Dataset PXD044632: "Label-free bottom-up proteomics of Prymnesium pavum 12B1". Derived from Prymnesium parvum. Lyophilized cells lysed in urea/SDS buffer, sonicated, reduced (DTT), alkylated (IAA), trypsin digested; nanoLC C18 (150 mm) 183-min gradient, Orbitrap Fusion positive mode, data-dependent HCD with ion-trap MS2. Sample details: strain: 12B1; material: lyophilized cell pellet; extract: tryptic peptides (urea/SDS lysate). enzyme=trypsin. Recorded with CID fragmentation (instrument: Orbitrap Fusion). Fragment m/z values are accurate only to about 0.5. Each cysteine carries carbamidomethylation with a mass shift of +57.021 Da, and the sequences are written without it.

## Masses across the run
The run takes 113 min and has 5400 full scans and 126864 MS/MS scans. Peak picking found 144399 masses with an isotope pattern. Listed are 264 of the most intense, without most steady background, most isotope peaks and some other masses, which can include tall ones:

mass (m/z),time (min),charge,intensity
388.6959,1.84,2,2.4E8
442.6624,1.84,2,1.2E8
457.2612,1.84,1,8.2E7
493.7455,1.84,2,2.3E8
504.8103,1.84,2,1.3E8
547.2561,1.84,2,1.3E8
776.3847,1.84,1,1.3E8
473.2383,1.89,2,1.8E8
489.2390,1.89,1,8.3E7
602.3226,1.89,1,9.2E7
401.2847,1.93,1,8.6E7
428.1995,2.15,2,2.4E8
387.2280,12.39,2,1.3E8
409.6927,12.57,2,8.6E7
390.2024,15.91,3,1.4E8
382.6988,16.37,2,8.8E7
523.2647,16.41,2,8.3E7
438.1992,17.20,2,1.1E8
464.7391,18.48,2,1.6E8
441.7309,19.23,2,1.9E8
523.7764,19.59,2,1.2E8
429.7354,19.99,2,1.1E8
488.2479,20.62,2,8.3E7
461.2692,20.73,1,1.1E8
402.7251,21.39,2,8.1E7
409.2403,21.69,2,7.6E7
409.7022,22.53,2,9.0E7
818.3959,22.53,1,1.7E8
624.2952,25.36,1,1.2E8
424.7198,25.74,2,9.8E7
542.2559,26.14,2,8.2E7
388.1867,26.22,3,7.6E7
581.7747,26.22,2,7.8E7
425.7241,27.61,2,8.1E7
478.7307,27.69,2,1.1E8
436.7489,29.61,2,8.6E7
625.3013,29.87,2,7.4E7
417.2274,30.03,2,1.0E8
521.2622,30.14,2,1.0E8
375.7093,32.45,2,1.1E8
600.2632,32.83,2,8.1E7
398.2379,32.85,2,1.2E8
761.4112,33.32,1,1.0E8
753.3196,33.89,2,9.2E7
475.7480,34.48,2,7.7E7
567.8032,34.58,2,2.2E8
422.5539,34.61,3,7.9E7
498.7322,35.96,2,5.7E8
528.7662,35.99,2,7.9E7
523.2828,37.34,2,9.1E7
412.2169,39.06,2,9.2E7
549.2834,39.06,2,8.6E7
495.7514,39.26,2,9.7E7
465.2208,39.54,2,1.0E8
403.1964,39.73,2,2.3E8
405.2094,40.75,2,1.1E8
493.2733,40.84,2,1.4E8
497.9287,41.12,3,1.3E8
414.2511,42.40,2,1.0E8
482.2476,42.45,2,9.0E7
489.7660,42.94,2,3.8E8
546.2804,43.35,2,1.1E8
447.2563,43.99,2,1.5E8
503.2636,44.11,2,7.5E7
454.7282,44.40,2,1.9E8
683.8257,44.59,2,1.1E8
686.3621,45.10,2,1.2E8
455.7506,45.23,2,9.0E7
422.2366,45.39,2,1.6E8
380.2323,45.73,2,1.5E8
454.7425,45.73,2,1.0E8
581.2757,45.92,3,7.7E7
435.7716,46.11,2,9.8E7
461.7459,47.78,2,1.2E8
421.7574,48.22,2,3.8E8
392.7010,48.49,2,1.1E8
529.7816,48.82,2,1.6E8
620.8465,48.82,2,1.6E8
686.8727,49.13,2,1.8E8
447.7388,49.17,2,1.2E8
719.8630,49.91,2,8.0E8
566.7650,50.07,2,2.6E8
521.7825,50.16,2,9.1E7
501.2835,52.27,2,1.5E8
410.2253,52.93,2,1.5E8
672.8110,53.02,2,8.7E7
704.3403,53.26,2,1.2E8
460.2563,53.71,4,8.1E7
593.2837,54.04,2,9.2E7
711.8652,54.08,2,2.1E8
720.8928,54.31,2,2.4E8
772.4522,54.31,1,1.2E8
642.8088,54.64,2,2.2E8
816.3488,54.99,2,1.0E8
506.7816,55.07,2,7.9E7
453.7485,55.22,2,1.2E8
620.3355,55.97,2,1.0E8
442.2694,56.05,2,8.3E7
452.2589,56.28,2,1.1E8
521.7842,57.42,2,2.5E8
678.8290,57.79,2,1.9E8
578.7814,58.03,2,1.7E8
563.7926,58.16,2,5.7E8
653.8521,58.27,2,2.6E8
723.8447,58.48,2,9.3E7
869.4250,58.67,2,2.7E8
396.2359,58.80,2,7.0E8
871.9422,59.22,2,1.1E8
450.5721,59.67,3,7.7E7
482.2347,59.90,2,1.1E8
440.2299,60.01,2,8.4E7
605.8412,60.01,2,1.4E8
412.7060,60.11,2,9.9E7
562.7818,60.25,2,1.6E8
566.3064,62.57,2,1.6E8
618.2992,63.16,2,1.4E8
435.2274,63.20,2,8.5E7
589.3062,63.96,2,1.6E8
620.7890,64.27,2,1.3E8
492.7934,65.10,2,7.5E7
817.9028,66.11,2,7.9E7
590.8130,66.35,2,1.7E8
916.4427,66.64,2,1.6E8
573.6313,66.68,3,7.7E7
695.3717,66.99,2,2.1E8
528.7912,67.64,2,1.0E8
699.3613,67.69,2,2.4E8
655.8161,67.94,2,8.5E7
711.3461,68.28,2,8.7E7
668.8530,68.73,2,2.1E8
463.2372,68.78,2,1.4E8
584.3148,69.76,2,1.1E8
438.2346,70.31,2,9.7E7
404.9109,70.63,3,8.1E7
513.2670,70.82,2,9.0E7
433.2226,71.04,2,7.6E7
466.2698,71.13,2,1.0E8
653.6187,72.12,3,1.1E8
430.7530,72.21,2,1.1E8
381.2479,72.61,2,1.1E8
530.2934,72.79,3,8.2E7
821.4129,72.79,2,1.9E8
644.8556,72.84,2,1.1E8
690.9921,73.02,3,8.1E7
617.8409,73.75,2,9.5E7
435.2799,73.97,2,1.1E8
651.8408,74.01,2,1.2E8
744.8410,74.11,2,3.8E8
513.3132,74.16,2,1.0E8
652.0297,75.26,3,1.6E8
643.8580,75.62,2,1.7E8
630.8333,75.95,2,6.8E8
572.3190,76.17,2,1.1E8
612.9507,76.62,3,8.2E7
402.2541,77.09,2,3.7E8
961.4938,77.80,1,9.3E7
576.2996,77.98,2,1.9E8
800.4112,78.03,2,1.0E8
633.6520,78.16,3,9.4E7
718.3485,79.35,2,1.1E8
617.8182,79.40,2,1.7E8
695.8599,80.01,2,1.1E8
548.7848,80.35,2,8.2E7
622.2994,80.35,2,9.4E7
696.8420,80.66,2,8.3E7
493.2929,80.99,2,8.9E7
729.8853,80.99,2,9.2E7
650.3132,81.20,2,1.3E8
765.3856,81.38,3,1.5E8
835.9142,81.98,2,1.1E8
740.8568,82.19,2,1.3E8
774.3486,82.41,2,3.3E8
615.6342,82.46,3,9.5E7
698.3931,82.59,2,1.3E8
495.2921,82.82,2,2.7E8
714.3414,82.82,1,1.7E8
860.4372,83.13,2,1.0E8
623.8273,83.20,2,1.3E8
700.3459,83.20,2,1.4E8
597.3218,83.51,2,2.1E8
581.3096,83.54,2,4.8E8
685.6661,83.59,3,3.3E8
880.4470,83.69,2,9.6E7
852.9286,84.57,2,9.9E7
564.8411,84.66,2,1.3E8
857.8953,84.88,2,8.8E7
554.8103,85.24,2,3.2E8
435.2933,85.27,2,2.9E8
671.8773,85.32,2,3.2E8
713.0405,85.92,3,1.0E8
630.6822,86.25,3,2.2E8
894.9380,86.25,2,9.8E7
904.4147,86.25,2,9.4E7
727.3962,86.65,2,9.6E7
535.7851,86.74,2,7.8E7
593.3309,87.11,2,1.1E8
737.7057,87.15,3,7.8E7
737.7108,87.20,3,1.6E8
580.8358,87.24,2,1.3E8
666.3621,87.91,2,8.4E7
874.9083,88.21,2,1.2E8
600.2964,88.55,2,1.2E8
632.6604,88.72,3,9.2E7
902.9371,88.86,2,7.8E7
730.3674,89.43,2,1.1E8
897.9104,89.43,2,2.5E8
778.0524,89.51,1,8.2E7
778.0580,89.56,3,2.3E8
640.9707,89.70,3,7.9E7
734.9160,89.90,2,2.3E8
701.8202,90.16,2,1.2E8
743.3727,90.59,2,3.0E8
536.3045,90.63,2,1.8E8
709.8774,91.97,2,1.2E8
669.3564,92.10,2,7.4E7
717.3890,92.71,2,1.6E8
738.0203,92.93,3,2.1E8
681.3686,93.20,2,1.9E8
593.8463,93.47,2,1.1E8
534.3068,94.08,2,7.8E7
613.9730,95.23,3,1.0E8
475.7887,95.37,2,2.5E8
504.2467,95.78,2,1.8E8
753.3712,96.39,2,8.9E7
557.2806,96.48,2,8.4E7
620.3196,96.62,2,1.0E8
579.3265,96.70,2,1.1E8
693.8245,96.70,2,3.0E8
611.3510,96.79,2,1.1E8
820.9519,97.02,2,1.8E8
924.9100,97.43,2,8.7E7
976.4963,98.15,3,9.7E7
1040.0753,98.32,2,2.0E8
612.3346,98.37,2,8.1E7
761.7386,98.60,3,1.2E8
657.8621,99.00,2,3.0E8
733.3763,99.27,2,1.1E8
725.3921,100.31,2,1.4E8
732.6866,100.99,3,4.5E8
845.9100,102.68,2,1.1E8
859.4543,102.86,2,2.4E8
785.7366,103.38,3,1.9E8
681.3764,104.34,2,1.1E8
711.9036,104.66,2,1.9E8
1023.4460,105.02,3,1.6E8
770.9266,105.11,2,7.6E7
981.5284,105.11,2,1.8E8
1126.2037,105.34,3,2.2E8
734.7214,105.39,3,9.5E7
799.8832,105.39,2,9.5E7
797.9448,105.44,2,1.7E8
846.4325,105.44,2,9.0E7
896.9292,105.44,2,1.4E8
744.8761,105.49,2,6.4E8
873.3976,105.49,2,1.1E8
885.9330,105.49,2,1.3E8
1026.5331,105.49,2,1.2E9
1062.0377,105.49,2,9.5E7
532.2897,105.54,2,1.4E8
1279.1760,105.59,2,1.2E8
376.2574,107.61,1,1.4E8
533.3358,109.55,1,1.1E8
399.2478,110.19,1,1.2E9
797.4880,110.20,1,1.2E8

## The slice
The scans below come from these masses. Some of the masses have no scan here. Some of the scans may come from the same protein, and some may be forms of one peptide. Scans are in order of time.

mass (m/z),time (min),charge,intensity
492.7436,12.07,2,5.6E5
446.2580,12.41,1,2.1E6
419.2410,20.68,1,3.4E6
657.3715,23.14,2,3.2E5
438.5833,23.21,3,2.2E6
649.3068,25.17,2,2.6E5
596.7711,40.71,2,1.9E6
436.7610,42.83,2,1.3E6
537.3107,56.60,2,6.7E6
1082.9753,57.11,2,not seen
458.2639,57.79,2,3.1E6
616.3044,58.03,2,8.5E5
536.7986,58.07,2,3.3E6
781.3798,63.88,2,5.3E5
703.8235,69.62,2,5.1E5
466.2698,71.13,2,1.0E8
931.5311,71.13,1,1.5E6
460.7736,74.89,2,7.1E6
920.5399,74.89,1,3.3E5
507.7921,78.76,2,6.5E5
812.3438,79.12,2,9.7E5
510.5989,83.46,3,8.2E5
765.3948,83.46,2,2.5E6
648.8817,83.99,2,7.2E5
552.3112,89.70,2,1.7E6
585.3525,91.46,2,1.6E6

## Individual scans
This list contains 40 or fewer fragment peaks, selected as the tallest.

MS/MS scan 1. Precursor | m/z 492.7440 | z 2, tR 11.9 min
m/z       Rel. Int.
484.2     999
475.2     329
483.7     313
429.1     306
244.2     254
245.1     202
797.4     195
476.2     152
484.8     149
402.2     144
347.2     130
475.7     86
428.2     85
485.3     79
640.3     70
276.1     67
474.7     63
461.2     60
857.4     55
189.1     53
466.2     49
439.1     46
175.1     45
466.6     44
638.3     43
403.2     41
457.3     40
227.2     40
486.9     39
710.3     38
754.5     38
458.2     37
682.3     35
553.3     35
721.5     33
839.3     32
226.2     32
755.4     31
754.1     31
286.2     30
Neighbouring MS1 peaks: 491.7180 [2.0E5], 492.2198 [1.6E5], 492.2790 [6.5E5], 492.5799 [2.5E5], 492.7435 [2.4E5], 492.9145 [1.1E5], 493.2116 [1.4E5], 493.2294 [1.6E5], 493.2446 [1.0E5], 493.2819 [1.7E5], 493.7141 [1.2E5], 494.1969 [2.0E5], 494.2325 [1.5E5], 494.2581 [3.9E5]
Top hit: TSHASPGATR, very low
Protein: Uncharacterized protein (AB1Y20_007635, A0AB34IY42), if the peptide is right
Interpreted peaks: precursor-18^2 483.7; y(3) 347.2; y(2) 276.1; b(2) 189.1; b(5)-18 466.2; y(1) 175.1; b(7) 638.3; a(6) 553.3

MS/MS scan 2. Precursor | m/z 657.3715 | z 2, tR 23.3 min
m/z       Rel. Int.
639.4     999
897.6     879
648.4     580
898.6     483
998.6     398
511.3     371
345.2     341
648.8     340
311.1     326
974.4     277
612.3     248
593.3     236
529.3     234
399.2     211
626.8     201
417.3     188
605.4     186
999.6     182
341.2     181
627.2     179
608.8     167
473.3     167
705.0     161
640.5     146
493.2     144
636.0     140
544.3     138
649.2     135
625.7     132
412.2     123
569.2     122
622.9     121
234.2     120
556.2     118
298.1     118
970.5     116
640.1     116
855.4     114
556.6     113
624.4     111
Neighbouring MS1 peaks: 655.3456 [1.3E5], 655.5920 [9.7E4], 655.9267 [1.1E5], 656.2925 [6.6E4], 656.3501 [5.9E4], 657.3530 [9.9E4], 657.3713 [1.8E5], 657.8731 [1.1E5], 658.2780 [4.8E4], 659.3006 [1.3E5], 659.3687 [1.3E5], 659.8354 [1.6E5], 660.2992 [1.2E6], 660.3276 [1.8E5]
Top hit: TTITPGNGVKPTK, fairly high
Protein: peptidylprolyl isomerase (AB1Y20_014049, A0AB34IF08)
Interpreted peaks: y(9) 897.6; precursor-18^2 648.4; y(9) isotope 898.6; y(10) 998.6; y(3) 345.2; b(4)-18 399.2; b(4) 417.3; y(10) isotope 999.6; y(4) 473.3; b(3)-18 298.1; y(11)^2 556.6

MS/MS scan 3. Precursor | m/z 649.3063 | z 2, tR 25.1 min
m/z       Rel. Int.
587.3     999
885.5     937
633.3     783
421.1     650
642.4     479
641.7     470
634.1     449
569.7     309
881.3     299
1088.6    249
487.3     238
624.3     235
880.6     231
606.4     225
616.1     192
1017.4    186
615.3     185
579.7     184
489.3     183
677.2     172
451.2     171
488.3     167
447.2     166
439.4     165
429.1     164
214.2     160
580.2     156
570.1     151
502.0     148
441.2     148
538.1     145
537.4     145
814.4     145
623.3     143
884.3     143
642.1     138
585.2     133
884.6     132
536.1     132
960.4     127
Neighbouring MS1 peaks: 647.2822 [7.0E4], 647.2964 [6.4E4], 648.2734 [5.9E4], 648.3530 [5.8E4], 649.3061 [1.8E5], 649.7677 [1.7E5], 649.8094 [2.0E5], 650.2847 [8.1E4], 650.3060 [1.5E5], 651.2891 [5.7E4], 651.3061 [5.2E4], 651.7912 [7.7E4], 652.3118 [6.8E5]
Top hit: unknown

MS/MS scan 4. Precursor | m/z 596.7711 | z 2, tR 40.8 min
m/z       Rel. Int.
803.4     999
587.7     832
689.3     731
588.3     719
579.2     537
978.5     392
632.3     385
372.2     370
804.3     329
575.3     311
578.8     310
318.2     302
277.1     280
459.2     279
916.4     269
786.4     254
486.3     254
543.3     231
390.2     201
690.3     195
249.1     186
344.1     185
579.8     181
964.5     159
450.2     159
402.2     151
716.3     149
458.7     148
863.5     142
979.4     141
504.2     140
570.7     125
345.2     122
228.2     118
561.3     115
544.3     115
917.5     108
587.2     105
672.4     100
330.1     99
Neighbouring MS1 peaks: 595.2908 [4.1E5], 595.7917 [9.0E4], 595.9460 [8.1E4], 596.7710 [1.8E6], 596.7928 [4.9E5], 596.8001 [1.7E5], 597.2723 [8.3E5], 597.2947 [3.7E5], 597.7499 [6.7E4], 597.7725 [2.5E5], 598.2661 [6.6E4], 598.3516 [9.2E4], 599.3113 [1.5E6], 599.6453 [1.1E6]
Top hit: EFINGGPCGNK, high
Protein: D-lactate dehydrogenase (AB1Y20_007497, A0AB34IZ01)
Interpreted peaks: y(8) 803.4; precursor-18^2 587.7; y(7) 689.3; y(6) 632.3; b(3)-18 372.2; y(8) isotope 804.3; y(5) 575.3; y(3) 318.2; b(2) 277.1; y(9)^2 459.2; y(9) 916.4; y(8)-17 786.4; b(4)-18 486.3; b(5)-18 543.3; b(3) 390.2; y(7) isotope 690.3; a(2) 249.1; y(8)^2 402.2; b(4) 504.2; b(5) 561.3; y(9) isotope 917.5

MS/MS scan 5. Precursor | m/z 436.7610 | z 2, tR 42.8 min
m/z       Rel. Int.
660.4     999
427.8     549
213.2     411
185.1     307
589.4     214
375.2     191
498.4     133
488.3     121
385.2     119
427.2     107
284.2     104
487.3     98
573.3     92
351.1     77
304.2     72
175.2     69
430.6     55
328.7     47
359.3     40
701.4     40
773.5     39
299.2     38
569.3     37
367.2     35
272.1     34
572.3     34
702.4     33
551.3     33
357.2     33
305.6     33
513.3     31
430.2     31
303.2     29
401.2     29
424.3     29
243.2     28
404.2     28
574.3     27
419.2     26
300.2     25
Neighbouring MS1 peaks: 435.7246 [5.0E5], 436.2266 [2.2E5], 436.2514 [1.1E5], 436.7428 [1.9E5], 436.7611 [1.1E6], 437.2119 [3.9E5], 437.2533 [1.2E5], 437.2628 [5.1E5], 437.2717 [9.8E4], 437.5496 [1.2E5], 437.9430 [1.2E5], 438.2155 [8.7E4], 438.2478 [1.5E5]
Top hit: VLATLAER, high
Protein: Pre-mRNA-processing factor 40 homolog B (AB1Y20_000245, A0AB34K8U6)
Interpreted peaks: y(6) 660.4; precursor-18^2 427.8; b(2) 213.2; a(2) 185.1; y(5) 589.4; y(3) 375.2; b(5) 498.4; y(4) 488.3; b(4) 385.2; b(3) 284.2; y(2) 304.2; y(1) 175.2; y(7) 773.5; b(6) 569.3; b(4)-18 367.2; y(5)-17 572.3

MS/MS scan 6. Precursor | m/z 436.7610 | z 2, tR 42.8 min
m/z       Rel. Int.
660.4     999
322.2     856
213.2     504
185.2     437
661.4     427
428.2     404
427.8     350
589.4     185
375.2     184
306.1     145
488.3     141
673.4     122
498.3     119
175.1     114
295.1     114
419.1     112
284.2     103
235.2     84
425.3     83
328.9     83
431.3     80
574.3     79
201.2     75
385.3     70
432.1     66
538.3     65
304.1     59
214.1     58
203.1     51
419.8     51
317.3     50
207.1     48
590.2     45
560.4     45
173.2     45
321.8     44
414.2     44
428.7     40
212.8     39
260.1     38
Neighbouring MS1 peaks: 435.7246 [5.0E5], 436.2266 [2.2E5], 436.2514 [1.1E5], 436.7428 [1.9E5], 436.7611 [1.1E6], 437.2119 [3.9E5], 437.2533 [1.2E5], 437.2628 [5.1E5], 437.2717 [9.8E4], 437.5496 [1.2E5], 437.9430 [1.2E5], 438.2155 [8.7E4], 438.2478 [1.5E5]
The same precursor as scan 5 and at about the same time. Shared peaks include that scan's b(4), b(5), y(1), y(2), y(3), y(4), y(5) and y(6).
Top hit: VLATLAER, high
Protein: Pre-mRNA-processing factor 40 homolog B (AB1Y20_000245, A0AB34K8U6)
Interpreted peaks: y(6) 660.4; b(2) 213.2; a(2) 185.2; y(6) isotope 661.4; precursor-18^2 428.2; y(5) 589.4; y(3) 375.2; y(4) 488.3; b(5) 498.3; y(1) 175.1; y(5)^2 295.1; b(3) 284.2; b(4) 385.3; y(2) 304.1; y(5) isotope 590.2

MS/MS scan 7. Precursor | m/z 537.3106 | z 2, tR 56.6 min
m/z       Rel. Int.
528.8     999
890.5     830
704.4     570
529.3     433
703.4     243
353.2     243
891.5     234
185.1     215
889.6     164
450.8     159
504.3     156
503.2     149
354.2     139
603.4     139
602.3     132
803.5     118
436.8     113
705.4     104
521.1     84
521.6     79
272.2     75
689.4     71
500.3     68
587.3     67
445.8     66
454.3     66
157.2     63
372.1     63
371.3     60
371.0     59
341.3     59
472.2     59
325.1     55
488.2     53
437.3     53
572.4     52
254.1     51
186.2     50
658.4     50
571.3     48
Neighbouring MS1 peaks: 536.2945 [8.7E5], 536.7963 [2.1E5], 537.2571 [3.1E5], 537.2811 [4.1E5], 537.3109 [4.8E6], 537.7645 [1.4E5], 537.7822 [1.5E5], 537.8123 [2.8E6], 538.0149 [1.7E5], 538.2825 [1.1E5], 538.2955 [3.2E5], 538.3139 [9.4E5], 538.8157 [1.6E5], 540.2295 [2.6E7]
Top hit: IASVTVENLK, high
Protein: D-lactate dehydrogenase (AB1Y20_007497, A0AB34IZ01)
Interpreted peaks: precursor-18^2 528.8; precursor-17^2 529.3; y(6) 703.4; b(4)-18 353.2; b(2) 185.1; y(8) 889.6; y(4) 503.2; y(5) 602.3; b(3) 272.2; b(5)-18 454.3; a(2) 157.2; b(4) 371.3; b(5) 472.2; b(3)-18 254.1; b(6) 571.3

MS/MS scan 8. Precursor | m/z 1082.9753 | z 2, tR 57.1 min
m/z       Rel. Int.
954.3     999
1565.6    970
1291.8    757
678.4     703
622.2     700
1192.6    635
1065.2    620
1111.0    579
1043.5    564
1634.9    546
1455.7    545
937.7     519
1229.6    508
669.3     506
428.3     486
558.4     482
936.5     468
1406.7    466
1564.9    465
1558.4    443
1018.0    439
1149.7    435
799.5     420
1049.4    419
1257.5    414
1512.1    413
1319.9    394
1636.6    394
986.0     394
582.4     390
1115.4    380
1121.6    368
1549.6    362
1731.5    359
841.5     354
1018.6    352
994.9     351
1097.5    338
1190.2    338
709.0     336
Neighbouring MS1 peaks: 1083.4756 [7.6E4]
Top hit: ASPTATASADVAADEGADEASEK isolated at M+1, fairly high
Protein: Pre-mRNA-processing factor 40 homolog B (AB1Y20_000245, A0AB34K8U6)
Interpreted peaks: y(13) 1291.8; y(6) 678.4; y(12) 1192.6; b(12) 1043.5; b(14) 1229.6; b(5) 428.3; y(14) 1406.7; y(16) 1564.9; b(7)-18 582.4; y(11) 1121.6

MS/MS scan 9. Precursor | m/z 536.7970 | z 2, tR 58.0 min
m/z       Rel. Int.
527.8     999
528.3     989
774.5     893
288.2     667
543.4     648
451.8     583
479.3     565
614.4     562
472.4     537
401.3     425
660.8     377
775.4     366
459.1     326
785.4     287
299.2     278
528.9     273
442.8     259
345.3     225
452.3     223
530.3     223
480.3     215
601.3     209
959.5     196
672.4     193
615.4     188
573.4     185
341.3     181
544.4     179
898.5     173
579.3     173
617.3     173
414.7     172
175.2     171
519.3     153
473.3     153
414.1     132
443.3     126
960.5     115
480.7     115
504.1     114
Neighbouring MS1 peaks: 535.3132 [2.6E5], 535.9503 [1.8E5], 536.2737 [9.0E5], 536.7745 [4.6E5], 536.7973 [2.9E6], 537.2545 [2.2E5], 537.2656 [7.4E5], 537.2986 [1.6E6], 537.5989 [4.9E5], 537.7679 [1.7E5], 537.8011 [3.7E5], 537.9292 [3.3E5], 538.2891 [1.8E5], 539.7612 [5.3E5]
Top hit: IGQCAAAILR, high
Protein: D-lactate dehydrogenase (AB1Y20_007497, A0AB34IZ01)
Interpreted peaks: precursor-18^2 527.8; y(7) 774.5; y(2) 288.2; y(5) 543.4; y(8)^2 451.8; y(6) 614.4; y(4) 472.4; y(3) 401.3; y(7) isotope 775.4; b(4) 459.1; b(8) 785.4; b(3) 299.2; b(5) 530.3; b(6) 601.3; y(9) 959.5; b(7) 672.4; y(6) isotope 615.4; a(6) 573.4; y(5) isotope 544.4; b(9) 898.5; y(1) 175.2; y(4) isotope 473.3; y(9) isotope 960.5; y(9)^2 480.7

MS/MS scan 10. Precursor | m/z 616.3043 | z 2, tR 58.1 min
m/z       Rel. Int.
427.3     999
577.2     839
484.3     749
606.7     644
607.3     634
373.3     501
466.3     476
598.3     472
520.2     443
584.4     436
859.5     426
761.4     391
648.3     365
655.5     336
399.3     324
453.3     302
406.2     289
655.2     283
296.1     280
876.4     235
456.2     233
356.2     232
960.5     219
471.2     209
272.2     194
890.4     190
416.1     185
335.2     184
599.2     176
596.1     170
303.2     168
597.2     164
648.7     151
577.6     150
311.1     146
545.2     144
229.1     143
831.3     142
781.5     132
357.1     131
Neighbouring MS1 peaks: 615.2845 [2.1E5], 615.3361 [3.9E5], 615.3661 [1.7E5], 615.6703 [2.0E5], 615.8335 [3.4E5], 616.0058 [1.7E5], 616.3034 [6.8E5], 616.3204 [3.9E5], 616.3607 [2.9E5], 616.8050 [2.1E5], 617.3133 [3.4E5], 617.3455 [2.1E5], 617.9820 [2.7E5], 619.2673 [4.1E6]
Top hit: EVLELAGNACR, high
Protein: Histone H2A (AB1Y20_020828, A0AB34JUP3)
Interpreted peaks: y(5) 577.2; precursor-18^2 607.3; y(4) 520.2; b(5) 584.4; y(7) 761.4; y(6) 648.3; b(6) 655.5; b(4)-18 453.3; y(3) 406.2; b(4) 471.2; y(8) 890.4; y(2) 335.2; b(2) 229.1

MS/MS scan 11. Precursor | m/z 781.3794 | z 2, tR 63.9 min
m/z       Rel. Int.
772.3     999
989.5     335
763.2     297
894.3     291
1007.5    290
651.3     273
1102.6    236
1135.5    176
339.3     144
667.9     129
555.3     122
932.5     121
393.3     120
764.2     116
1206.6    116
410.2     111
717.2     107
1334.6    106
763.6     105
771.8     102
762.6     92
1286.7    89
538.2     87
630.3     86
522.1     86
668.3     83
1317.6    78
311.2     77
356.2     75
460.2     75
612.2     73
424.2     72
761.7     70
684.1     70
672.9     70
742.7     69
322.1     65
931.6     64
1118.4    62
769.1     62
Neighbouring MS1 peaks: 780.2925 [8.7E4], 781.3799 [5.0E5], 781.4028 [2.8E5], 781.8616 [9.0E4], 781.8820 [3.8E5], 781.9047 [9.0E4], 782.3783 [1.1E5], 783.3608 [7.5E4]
Top hit: QVQAQLDQEEAFR, high
Protein: Pre-mRNA-processing factor 40 homolog B (AB1Y20_000245, A0AB34K8U6)
Interpreted peaks: precursor-18^2 772.3; y(8)-18 989.5; y(7) 894.3; y(8) 1007.5; y(5) 651.3; y(9) 1135.5; b(3)-17 339.3; y(11)^2 667.9; b(5) 555.3; y(3) 393.3; y(10) 1206.6; b(4)-17 410.2; y(12)^2 717.2; y(11) 1334.6; b(5)-17 538.2; y(4) 522.1; b(6) 668.3; y(11)-17 1317.6; b(3) 356.2; y(2) 322.1; y(9)-17 1118.4

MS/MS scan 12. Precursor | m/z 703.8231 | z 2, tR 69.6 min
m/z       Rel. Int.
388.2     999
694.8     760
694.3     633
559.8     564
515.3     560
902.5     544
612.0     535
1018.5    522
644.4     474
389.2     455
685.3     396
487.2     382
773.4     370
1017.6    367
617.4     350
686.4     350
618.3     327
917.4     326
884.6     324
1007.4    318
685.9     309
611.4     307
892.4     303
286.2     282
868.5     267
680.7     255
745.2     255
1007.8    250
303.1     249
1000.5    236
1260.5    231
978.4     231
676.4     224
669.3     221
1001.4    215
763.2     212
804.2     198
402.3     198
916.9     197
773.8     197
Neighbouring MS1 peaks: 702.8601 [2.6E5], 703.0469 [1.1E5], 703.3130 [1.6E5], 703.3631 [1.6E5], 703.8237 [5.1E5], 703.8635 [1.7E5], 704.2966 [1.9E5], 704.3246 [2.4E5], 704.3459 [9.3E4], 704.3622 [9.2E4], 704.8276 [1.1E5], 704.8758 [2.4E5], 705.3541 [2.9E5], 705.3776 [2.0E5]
Top hit: (+42.01)-MDSEEEELVRK, high
Protein: 3-hydroxy-3-methylglutaryl coenzyme A reductase (AB1Y20_021027, A0AB34JIG5)
Interpreted peaks: precursor-18^2 694.8; y(9)^2 559.8; y(4) 515.3; y(7) 902.5; y(5) 644.4; y(6) 773.4; y(10)^2 617.4; b(7) 892.4; y(2)-17 286.2; b(6)-18 745.2; y(2) 303.1; b(10) 1260.5; b(6) 763.2; y(3) 402.3

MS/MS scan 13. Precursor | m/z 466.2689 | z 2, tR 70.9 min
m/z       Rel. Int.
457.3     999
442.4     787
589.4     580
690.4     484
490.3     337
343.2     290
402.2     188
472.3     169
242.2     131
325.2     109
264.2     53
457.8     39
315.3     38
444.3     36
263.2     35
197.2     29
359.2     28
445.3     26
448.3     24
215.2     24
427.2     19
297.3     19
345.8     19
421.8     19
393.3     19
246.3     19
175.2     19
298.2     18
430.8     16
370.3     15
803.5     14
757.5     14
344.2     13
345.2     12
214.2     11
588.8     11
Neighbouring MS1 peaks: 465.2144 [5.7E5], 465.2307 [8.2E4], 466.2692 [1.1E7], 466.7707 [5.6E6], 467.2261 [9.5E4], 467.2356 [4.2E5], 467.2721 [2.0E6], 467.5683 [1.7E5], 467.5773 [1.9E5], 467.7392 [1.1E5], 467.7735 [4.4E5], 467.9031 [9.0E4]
Top hit: AGLTFPVAR, high
Protein: Histone H2A (AB1Y20_020828, A0AB34JUP3)
Interpreted peaks: precursor-18^2 457.3; y(4) 442.4; y(5) 589.4; y(6) 690.4; b(5) 490.3; b(4) 343.2; y(7)^2 402.2; b(5)-18 472.3; b(3) 242.2; b(4)-18 325.2; a(4) 315.3; y(1) 175.2; b(8) 757.5

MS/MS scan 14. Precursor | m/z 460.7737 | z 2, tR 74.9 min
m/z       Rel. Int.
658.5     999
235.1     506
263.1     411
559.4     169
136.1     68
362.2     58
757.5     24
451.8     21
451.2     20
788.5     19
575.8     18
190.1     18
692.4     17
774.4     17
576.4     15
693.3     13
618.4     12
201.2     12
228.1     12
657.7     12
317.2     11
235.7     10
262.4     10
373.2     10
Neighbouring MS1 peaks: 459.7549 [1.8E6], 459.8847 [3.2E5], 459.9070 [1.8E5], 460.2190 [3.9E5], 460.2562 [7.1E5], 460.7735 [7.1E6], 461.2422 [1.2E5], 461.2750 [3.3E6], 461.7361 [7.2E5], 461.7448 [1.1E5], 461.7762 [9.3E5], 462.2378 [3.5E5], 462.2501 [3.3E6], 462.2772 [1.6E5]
Top hit: YVVGELLK, high
Protein: D-lactate dehydrogenase (AB1Y20_007497, A0AB34IZ01)
Interpreted peaks: y(6) 658.5; a(2) 235.1; b(2) 263.1; y(5) 559.4; b(3) 362.2; y(7) 757.5; precursor-18^2 451.8; b(7) 774.4

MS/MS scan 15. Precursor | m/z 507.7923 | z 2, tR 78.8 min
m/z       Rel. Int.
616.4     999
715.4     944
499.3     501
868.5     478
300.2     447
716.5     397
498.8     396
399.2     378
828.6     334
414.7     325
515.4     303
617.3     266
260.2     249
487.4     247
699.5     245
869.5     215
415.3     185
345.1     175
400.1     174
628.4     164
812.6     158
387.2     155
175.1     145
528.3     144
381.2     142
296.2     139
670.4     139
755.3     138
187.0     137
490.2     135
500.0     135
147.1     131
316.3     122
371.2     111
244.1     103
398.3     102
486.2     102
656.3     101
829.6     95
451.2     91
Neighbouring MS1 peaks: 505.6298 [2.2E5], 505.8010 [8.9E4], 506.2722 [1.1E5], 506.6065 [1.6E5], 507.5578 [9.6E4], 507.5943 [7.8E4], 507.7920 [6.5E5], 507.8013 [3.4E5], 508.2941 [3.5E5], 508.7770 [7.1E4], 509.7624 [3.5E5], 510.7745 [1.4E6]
Top hit: ADIVEQVLK, high
Protein: 3-hydroxy-3-methylglutaryl coenzyme A reductase (AB1Y20_021027, A0AB34JIG5)
Interpreted peaks: y(5) 616.4; y(6) 715.4; precursor-18^2 499.3; b(8) 868.5; b(3) 300.2; y(6) isotope 716.5; b(4) 399.2; y(7) 828.6; y(7)^2 414.7; y(5) isotope 617.3; y(2) 260.2; y(4) 487.4; b(8) isotope 869.5; b(5) 528.3; b(4)-18 381.2; b(7) 755.3; b(2) 187.0; y(1) 147.1; y(4)^2 244.1; b(6) 656.3; y(7) isotope 829.6

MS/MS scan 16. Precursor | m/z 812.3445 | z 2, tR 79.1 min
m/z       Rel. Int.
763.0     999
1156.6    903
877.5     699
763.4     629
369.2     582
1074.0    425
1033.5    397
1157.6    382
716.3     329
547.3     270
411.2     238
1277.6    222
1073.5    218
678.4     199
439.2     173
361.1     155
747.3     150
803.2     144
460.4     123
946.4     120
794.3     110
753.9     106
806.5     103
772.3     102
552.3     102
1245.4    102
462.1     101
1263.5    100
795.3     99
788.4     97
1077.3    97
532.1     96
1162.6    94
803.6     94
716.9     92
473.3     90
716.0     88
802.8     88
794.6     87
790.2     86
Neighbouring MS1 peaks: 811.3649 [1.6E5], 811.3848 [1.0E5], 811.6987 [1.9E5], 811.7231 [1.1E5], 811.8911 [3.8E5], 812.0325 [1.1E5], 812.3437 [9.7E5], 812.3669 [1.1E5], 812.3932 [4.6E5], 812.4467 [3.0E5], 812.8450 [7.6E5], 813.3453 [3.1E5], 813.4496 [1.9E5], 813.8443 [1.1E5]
Top hit: CWDEGVAQMSVGER, high
Protein: peptidylprolyl isomerase (AB1Y20_014049, A0AB34IF08)
Interpreted peaks: y(8) 877.5; y(10) 1033.5; y(5) 547.3; y(12) 1277.6; y(6) 678.4; y(8)^2 439.2; y(3) 361.1; b(6) 747.3; precursor-18^2 803.2; y(4) 460.4; b(8) 946.4; y(7) 806.5; b(3) 462.1; b(11) 1263.5; y(7)-18 788.4; b(9) 1077.3; y(11) 1162.6

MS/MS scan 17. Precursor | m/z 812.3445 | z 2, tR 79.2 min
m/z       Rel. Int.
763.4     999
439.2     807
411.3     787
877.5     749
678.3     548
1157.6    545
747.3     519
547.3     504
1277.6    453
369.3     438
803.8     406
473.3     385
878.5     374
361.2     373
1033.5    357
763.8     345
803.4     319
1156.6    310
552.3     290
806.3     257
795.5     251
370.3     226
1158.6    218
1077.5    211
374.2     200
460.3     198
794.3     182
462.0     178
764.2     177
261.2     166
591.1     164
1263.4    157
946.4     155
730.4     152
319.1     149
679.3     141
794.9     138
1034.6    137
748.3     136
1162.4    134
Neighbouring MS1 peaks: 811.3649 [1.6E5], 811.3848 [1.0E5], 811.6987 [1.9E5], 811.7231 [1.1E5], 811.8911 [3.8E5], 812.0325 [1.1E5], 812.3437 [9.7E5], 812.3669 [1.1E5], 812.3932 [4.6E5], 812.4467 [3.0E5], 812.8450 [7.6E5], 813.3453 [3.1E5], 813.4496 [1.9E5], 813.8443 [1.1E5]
Same precursor as scan 16 and at about the same time. Shared peaks include that scan's y(4), y(5), y(6), y(7), y(8), y(8)^2, y(10) and y(12).
Top hit: CWDEGVAQMSVGER, high
Protein: peptidylprolyl isomerase (AB1Y20_014049, A0AB34IF08)
Interpreted peaks: y(8)^2 439.2; y(8) 877.5; y(6) 678.3; b(6) 747.3; y(5) 547.3; y(12) 1277.6; precursor-18^2 803.8; y(8) isotope 878.5; y(3) 361.2; y(10) 1033.5; y(7) 806.3; b(9) 1077.5; y(4) 460.3; b(3) 462.0; b(4) 591.1; b(11) 1263.4; b(8) 946.4; a(2) 319.1; y(6) isotope 679.3; y(10) isotope 1034.6; b(6) isotope 748.3

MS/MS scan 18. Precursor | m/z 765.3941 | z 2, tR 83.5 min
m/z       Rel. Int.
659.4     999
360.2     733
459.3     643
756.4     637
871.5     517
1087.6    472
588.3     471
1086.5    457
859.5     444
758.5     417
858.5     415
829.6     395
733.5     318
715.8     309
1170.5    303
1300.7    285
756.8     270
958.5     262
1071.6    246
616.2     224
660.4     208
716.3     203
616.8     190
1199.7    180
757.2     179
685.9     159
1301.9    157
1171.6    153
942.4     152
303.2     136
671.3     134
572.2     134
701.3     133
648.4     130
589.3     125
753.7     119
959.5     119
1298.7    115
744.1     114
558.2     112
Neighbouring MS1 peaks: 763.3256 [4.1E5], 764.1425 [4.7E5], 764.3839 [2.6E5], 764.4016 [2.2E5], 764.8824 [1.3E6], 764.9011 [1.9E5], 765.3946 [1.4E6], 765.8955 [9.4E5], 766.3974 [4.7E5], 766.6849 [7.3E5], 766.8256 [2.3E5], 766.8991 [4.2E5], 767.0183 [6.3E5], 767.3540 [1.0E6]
Top hit: TQTLQEAVAEVGAGR, high
Protein: DUF3419 family protein (AB1Y20_011509, A0AB34IK01)
Interpreted peaks: y(7) 659.4; y(4) 360.2; y(5) 459.3; precursor-18^2 756.4; b(8) 871.5; y(6) 588.3; y(11) 1086.5; y(8) 758.5; y(9) 829.6; b(11) 1170.5; y(13) 1300.7; y(10) 958.5; b(10) 1071.6; y(7) isotope 660.4; y(12) 1199.7; y(13) isotope 1301.9; b(11) isotope 1171.6; b(9) 942.4; y(3) or a(3) 303.2; b(6) 701.3; y(6) isotope 589.3; y(10) isotope 959.5; b(13) 1298.7

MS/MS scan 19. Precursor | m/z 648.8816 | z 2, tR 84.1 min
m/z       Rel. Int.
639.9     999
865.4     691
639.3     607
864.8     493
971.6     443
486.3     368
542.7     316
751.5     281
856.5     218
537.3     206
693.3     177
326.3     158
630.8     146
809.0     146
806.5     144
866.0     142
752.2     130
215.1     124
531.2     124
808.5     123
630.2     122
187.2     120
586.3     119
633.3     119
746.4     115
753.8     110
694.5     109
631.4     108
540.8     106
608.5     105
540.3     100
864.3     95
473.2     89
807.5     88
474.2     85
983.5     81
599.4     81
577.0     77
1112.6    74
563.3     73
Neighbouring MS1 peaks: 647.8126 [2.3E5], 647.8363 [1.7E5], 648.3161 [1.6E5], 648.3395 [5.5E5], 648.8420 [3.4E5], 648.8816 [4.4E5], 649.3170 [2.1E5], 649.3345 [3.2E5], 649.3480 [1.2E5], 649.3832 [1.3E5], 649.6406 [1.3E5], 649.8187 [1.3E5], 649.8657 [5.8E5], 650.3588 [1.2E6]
Top hit: IVLPGALNVASSR, low
Protein: SMP-LTD domain-containing protein (AB1Y20_016145, A0AB34K0I8), if the peptide is right
Interpreted peaks: precursor-18^2 639.9; y(10) 971.6; y(10)^2 486.3; y(11)^2 542.7; y(9)-18 856.5; b(3) 326.3; y(6) 633.3; y(7) 746.4

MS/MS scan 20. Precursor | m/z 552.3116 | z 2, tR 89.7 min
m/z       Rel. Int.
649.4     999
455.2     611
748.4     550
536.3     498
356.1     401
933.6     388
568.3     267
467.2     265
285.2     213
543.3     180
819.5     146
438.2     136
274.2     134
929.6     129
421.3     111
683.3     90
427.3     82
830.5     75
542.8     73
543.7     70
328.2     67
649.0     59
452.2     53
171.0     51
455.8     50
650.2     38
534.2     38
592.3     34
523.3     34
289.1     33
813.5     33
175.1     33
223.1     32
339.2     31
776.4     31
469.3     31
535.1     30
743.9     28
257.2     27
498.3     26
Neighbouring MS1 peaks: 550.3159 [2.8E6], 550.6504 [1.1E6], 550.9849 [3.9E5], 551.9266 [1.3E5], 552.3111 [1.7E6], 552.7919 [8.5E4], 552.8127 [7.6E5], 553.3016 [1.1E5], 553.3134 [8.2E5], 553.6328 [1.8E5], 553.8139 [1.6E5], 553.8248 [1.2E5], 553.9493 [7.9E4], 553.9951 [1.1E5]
Top hit: AVNAVLDFVR, high
Protein: 3-hydroxy-3-methylglutaryl coenzyme A reductase (AB1Y20_021027, A0AB34JIG5)
Interpreted peaks: y(5) 649.4; b(5) 455.2; y(6) 748.4; y(4) 536.3; b(4) 356.1; y(8) 933.6; b(6) 568.3; y(8)^2 467.2; b(3) 285.2; precursor-18^2 543.3; y(7) 819.5; b(5)-17 438.2; y(2) 274.2; b(9) 929.6; y(3) 421.3; b(7) 683.3; a(5) 427.3; b(8) 830.5; a(4) 328.2; b(2) 171.0; b(8)-17 813.5; y(1) 175.1; b(4)-17 339.2

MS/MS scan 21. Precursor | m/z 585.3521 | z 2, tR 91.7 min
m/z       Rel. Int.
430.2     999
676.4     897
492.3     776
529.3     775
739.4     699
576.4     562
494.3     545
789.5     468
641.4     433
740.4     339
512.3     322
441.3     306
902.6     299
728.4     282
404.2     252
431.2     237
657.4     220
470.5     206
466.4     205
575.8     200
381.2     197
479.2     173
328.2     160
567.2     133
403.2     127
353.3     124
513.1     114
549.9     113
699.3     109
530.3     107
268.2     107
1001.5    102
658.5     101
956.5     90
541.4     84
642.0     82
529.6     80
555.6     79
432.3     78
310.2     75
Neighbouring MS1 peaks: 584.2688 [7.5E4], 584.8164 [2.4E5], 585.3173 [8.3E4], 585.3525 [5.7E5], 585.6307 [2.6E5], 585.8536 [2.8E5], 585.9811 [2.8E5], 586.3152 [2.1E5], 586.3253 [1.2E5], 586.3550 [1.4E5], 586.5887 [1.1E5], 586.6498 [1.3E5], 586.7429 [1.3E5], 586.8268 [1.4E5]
Top hit: APVLLFPSAVR, high
Protein: 3-hydroxy-3-methylglutaryl coenzyme A reductase (AB1Y20_021027, A0AB34JIG5)
Interpreted peaks: y(6) 676.4; y(5) 529.3; precursor-18^2 576.4; b(5) 494.3; y(7) 789.5; b(6) 641.4; y(5)-17 512.3; y(8) 902.6; a(5) 466.4; b(4) 381.2; y(3)-17 328.2; a(4) 353.3; y(5)-17 isotope 513.1; y(10)^2 549.9; b(3) 268.2; y(9) 1001.5; y(4) 432.3

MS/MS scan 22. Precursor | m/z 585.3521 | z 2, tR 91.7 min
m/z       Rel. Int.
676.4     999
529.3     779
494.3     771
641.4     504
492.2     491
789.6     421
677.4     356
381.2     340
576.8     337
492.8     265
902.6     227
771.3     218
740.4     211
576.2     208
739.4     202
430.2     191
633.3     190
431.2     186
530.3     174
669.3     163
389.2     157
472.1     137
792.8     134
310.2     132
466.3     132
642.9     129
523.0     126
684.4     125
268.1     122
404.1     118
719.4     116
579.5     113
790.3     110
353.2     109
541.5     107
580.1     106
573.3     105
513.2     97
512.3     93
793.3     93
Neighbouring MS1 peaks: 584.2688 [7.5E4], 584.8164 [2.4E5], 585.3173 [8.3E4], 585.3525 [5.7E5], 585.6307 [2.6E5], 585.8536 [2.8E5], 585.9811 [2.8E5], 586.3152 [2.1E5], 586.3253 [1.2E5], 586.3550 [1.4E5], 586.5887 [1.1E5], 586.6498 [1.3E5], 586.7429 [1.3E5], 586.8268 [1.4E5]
Same precursor as scan 21 and at about the same time. The peaks in common include scan 21's b(3), b(4), b(5), b(6), y(5), y(6), y(7) and y(8).
Top hit: APVLLFPSAVR, fairly high
Protein: 3-hydroxy-3-methylglutaryl coenzyme A reductase (AB1Y20_021027, A0AB34JIG5)
Interpreted peaks: y(6) 676.4; y(5) 529.3; b(5) 494.3; b(6) 641.4; y(7) 789.6; y(6) isotope 677.4; b(4) 381.2; precursor-18^2 576.8; y(8) 902.6; y(5) isotope 530.3; b(3) 268.1; a(4) 353.2; y(5)-17 512.3

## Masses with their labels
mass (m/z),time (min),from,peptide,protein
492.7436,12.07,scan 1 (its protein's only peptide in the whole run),TSHASPGATR (only a guess),"Uncharacterized protein (A0AB34IY42), if the peptide is right (rests on one peptide)"
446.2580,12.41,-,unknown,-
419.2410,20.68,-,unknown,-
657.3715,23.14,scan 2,TTITPGNGVKPTK,peptidylprolyl isomerase (A0AB34IF08)
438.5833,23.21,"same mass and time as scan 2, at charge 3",TTITPGNGVKPTK,peptidylprolyl isomerase (A0AB34IF08)
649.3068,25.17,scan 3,unknown,-
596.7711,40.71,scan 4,EFINGGPCGNK,D-lactate dehydrogenase (A0AB34IZ01)
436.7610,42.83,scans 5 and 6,VLATLAER,Pre-mRNA-processing factor 40 homolog B (A0AB34K8U6)
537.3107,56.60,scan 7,IASVTVENLK,D-lactate dehydrogenase (A0AB34IZ01)
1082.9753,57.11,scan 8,ASPTATASADVAADEGADEASEK isolated at M+1,Pre-mRNA-processing factor 40 homolog B (A0AB34K8U6)
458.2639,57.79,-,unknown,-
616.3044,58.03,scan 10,EVLELAGNACR,Histone H2A (A0AB34JUP3)
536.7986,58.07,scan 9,IGQCAAAILR,D-lactate dehydrogenase (A0AB34IZ01)
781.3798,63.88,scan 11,QVQAQLDQEEAFR,Pre-mRNA-processing factor 40 homolog B (A0AB34K8U6)
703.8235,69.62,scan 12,(+42.01)-MDSEEEELVRK,3-hydroxy-3-methylglutaryl coenzyme A reductase (A0AB34JIG5)
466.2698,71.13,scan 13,AGLTFPVAR,Histone H2A (A0AB34JUP3)
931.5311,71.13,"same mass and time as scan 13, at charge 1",AGLTFPVAR,Histone H2A (A0AB34JUP3)
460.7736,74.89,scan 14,YVVGELLK,D-lactate dehydrogenase (A0AB34IZ01)
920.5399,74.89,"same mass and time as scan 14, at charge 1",YVVGELLK,D-lactate dehydrogenase (A0AB34IZ01)
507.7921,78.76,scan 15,ADIVEQVLK,3-hydroxy-3-methylglutaryl coenzyme A reductase (A0AB34JIG5)
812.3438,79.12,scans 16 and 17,CWDEGVAQMSVGER,peptidylprolyl isomerase (A0AB34IF08)
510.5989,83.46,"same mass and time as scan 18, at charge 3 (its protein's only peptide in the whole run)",TQTLQEAVAEVGAGR,DUF3419 family protein (A0AB34IK01) (rests on one peptide)
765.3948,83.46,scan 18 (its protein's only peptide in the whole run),TQTLQEAVAEVGAGR,DUF3419 family protein (A0AB34IK01) (rests on one peptide)
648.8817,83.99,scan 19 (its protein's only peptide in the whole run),IVLPGALNVASSR (uncertain),"SMP-LTD domain-containing protein (A0AB34K0I8), if the peptide is right (rests on one peptide)"
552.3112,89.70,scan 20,AVNAVLDFVR,3-hydroxy-3-methylglutaryl coenzyme A reductase (A0AB34JIG5)
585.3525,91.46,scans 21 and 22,APVLLFPSAVR,3-hydroxy-3-methylglutaryl coenzyme A reductase (A0AB34JIG5)

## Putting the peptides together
- Scans 2, 16 and 17: 2 peptides of peptidylprolyl isomerase (AB1Y20_014049, A0AB34IF08). These scans cover residues 21-33 and 73-86 of its 122 residues.
- Scans 4, 7, 9 and 14: 4 peptides of D-lactate dehydrogenase (AB1Y20_007497, A0AB34IZ01). These scans cover residues 36-43, 176-185 and 338-358 of its 363 residues.
- Scans 5, 6, 8 and 11: 3 peptides of Pre-mRNA-processing factor 40 homolog B (AB1Y20_000245, A0AB34K8U6). These scans cover residues 192-199, 314-326 and 557-579 of its 606 residues.
- Scans 10 and 13: 2 peptides of Histone H2A (AB1Y20_020828, A0AB34JUP3). These scans cover residues 20-28 and 60-70 of its 131 residues.
- Scans 12, 15, 20, 21 and 22: 4 peptides of 3-hydroxy-3-methylglutaryl coenzyme A reductase (AB1Y20_021027, A0AB34JIG5). These scans cover residues 1-11, 130-140, 202-211 and 254-262 of its 430 residues.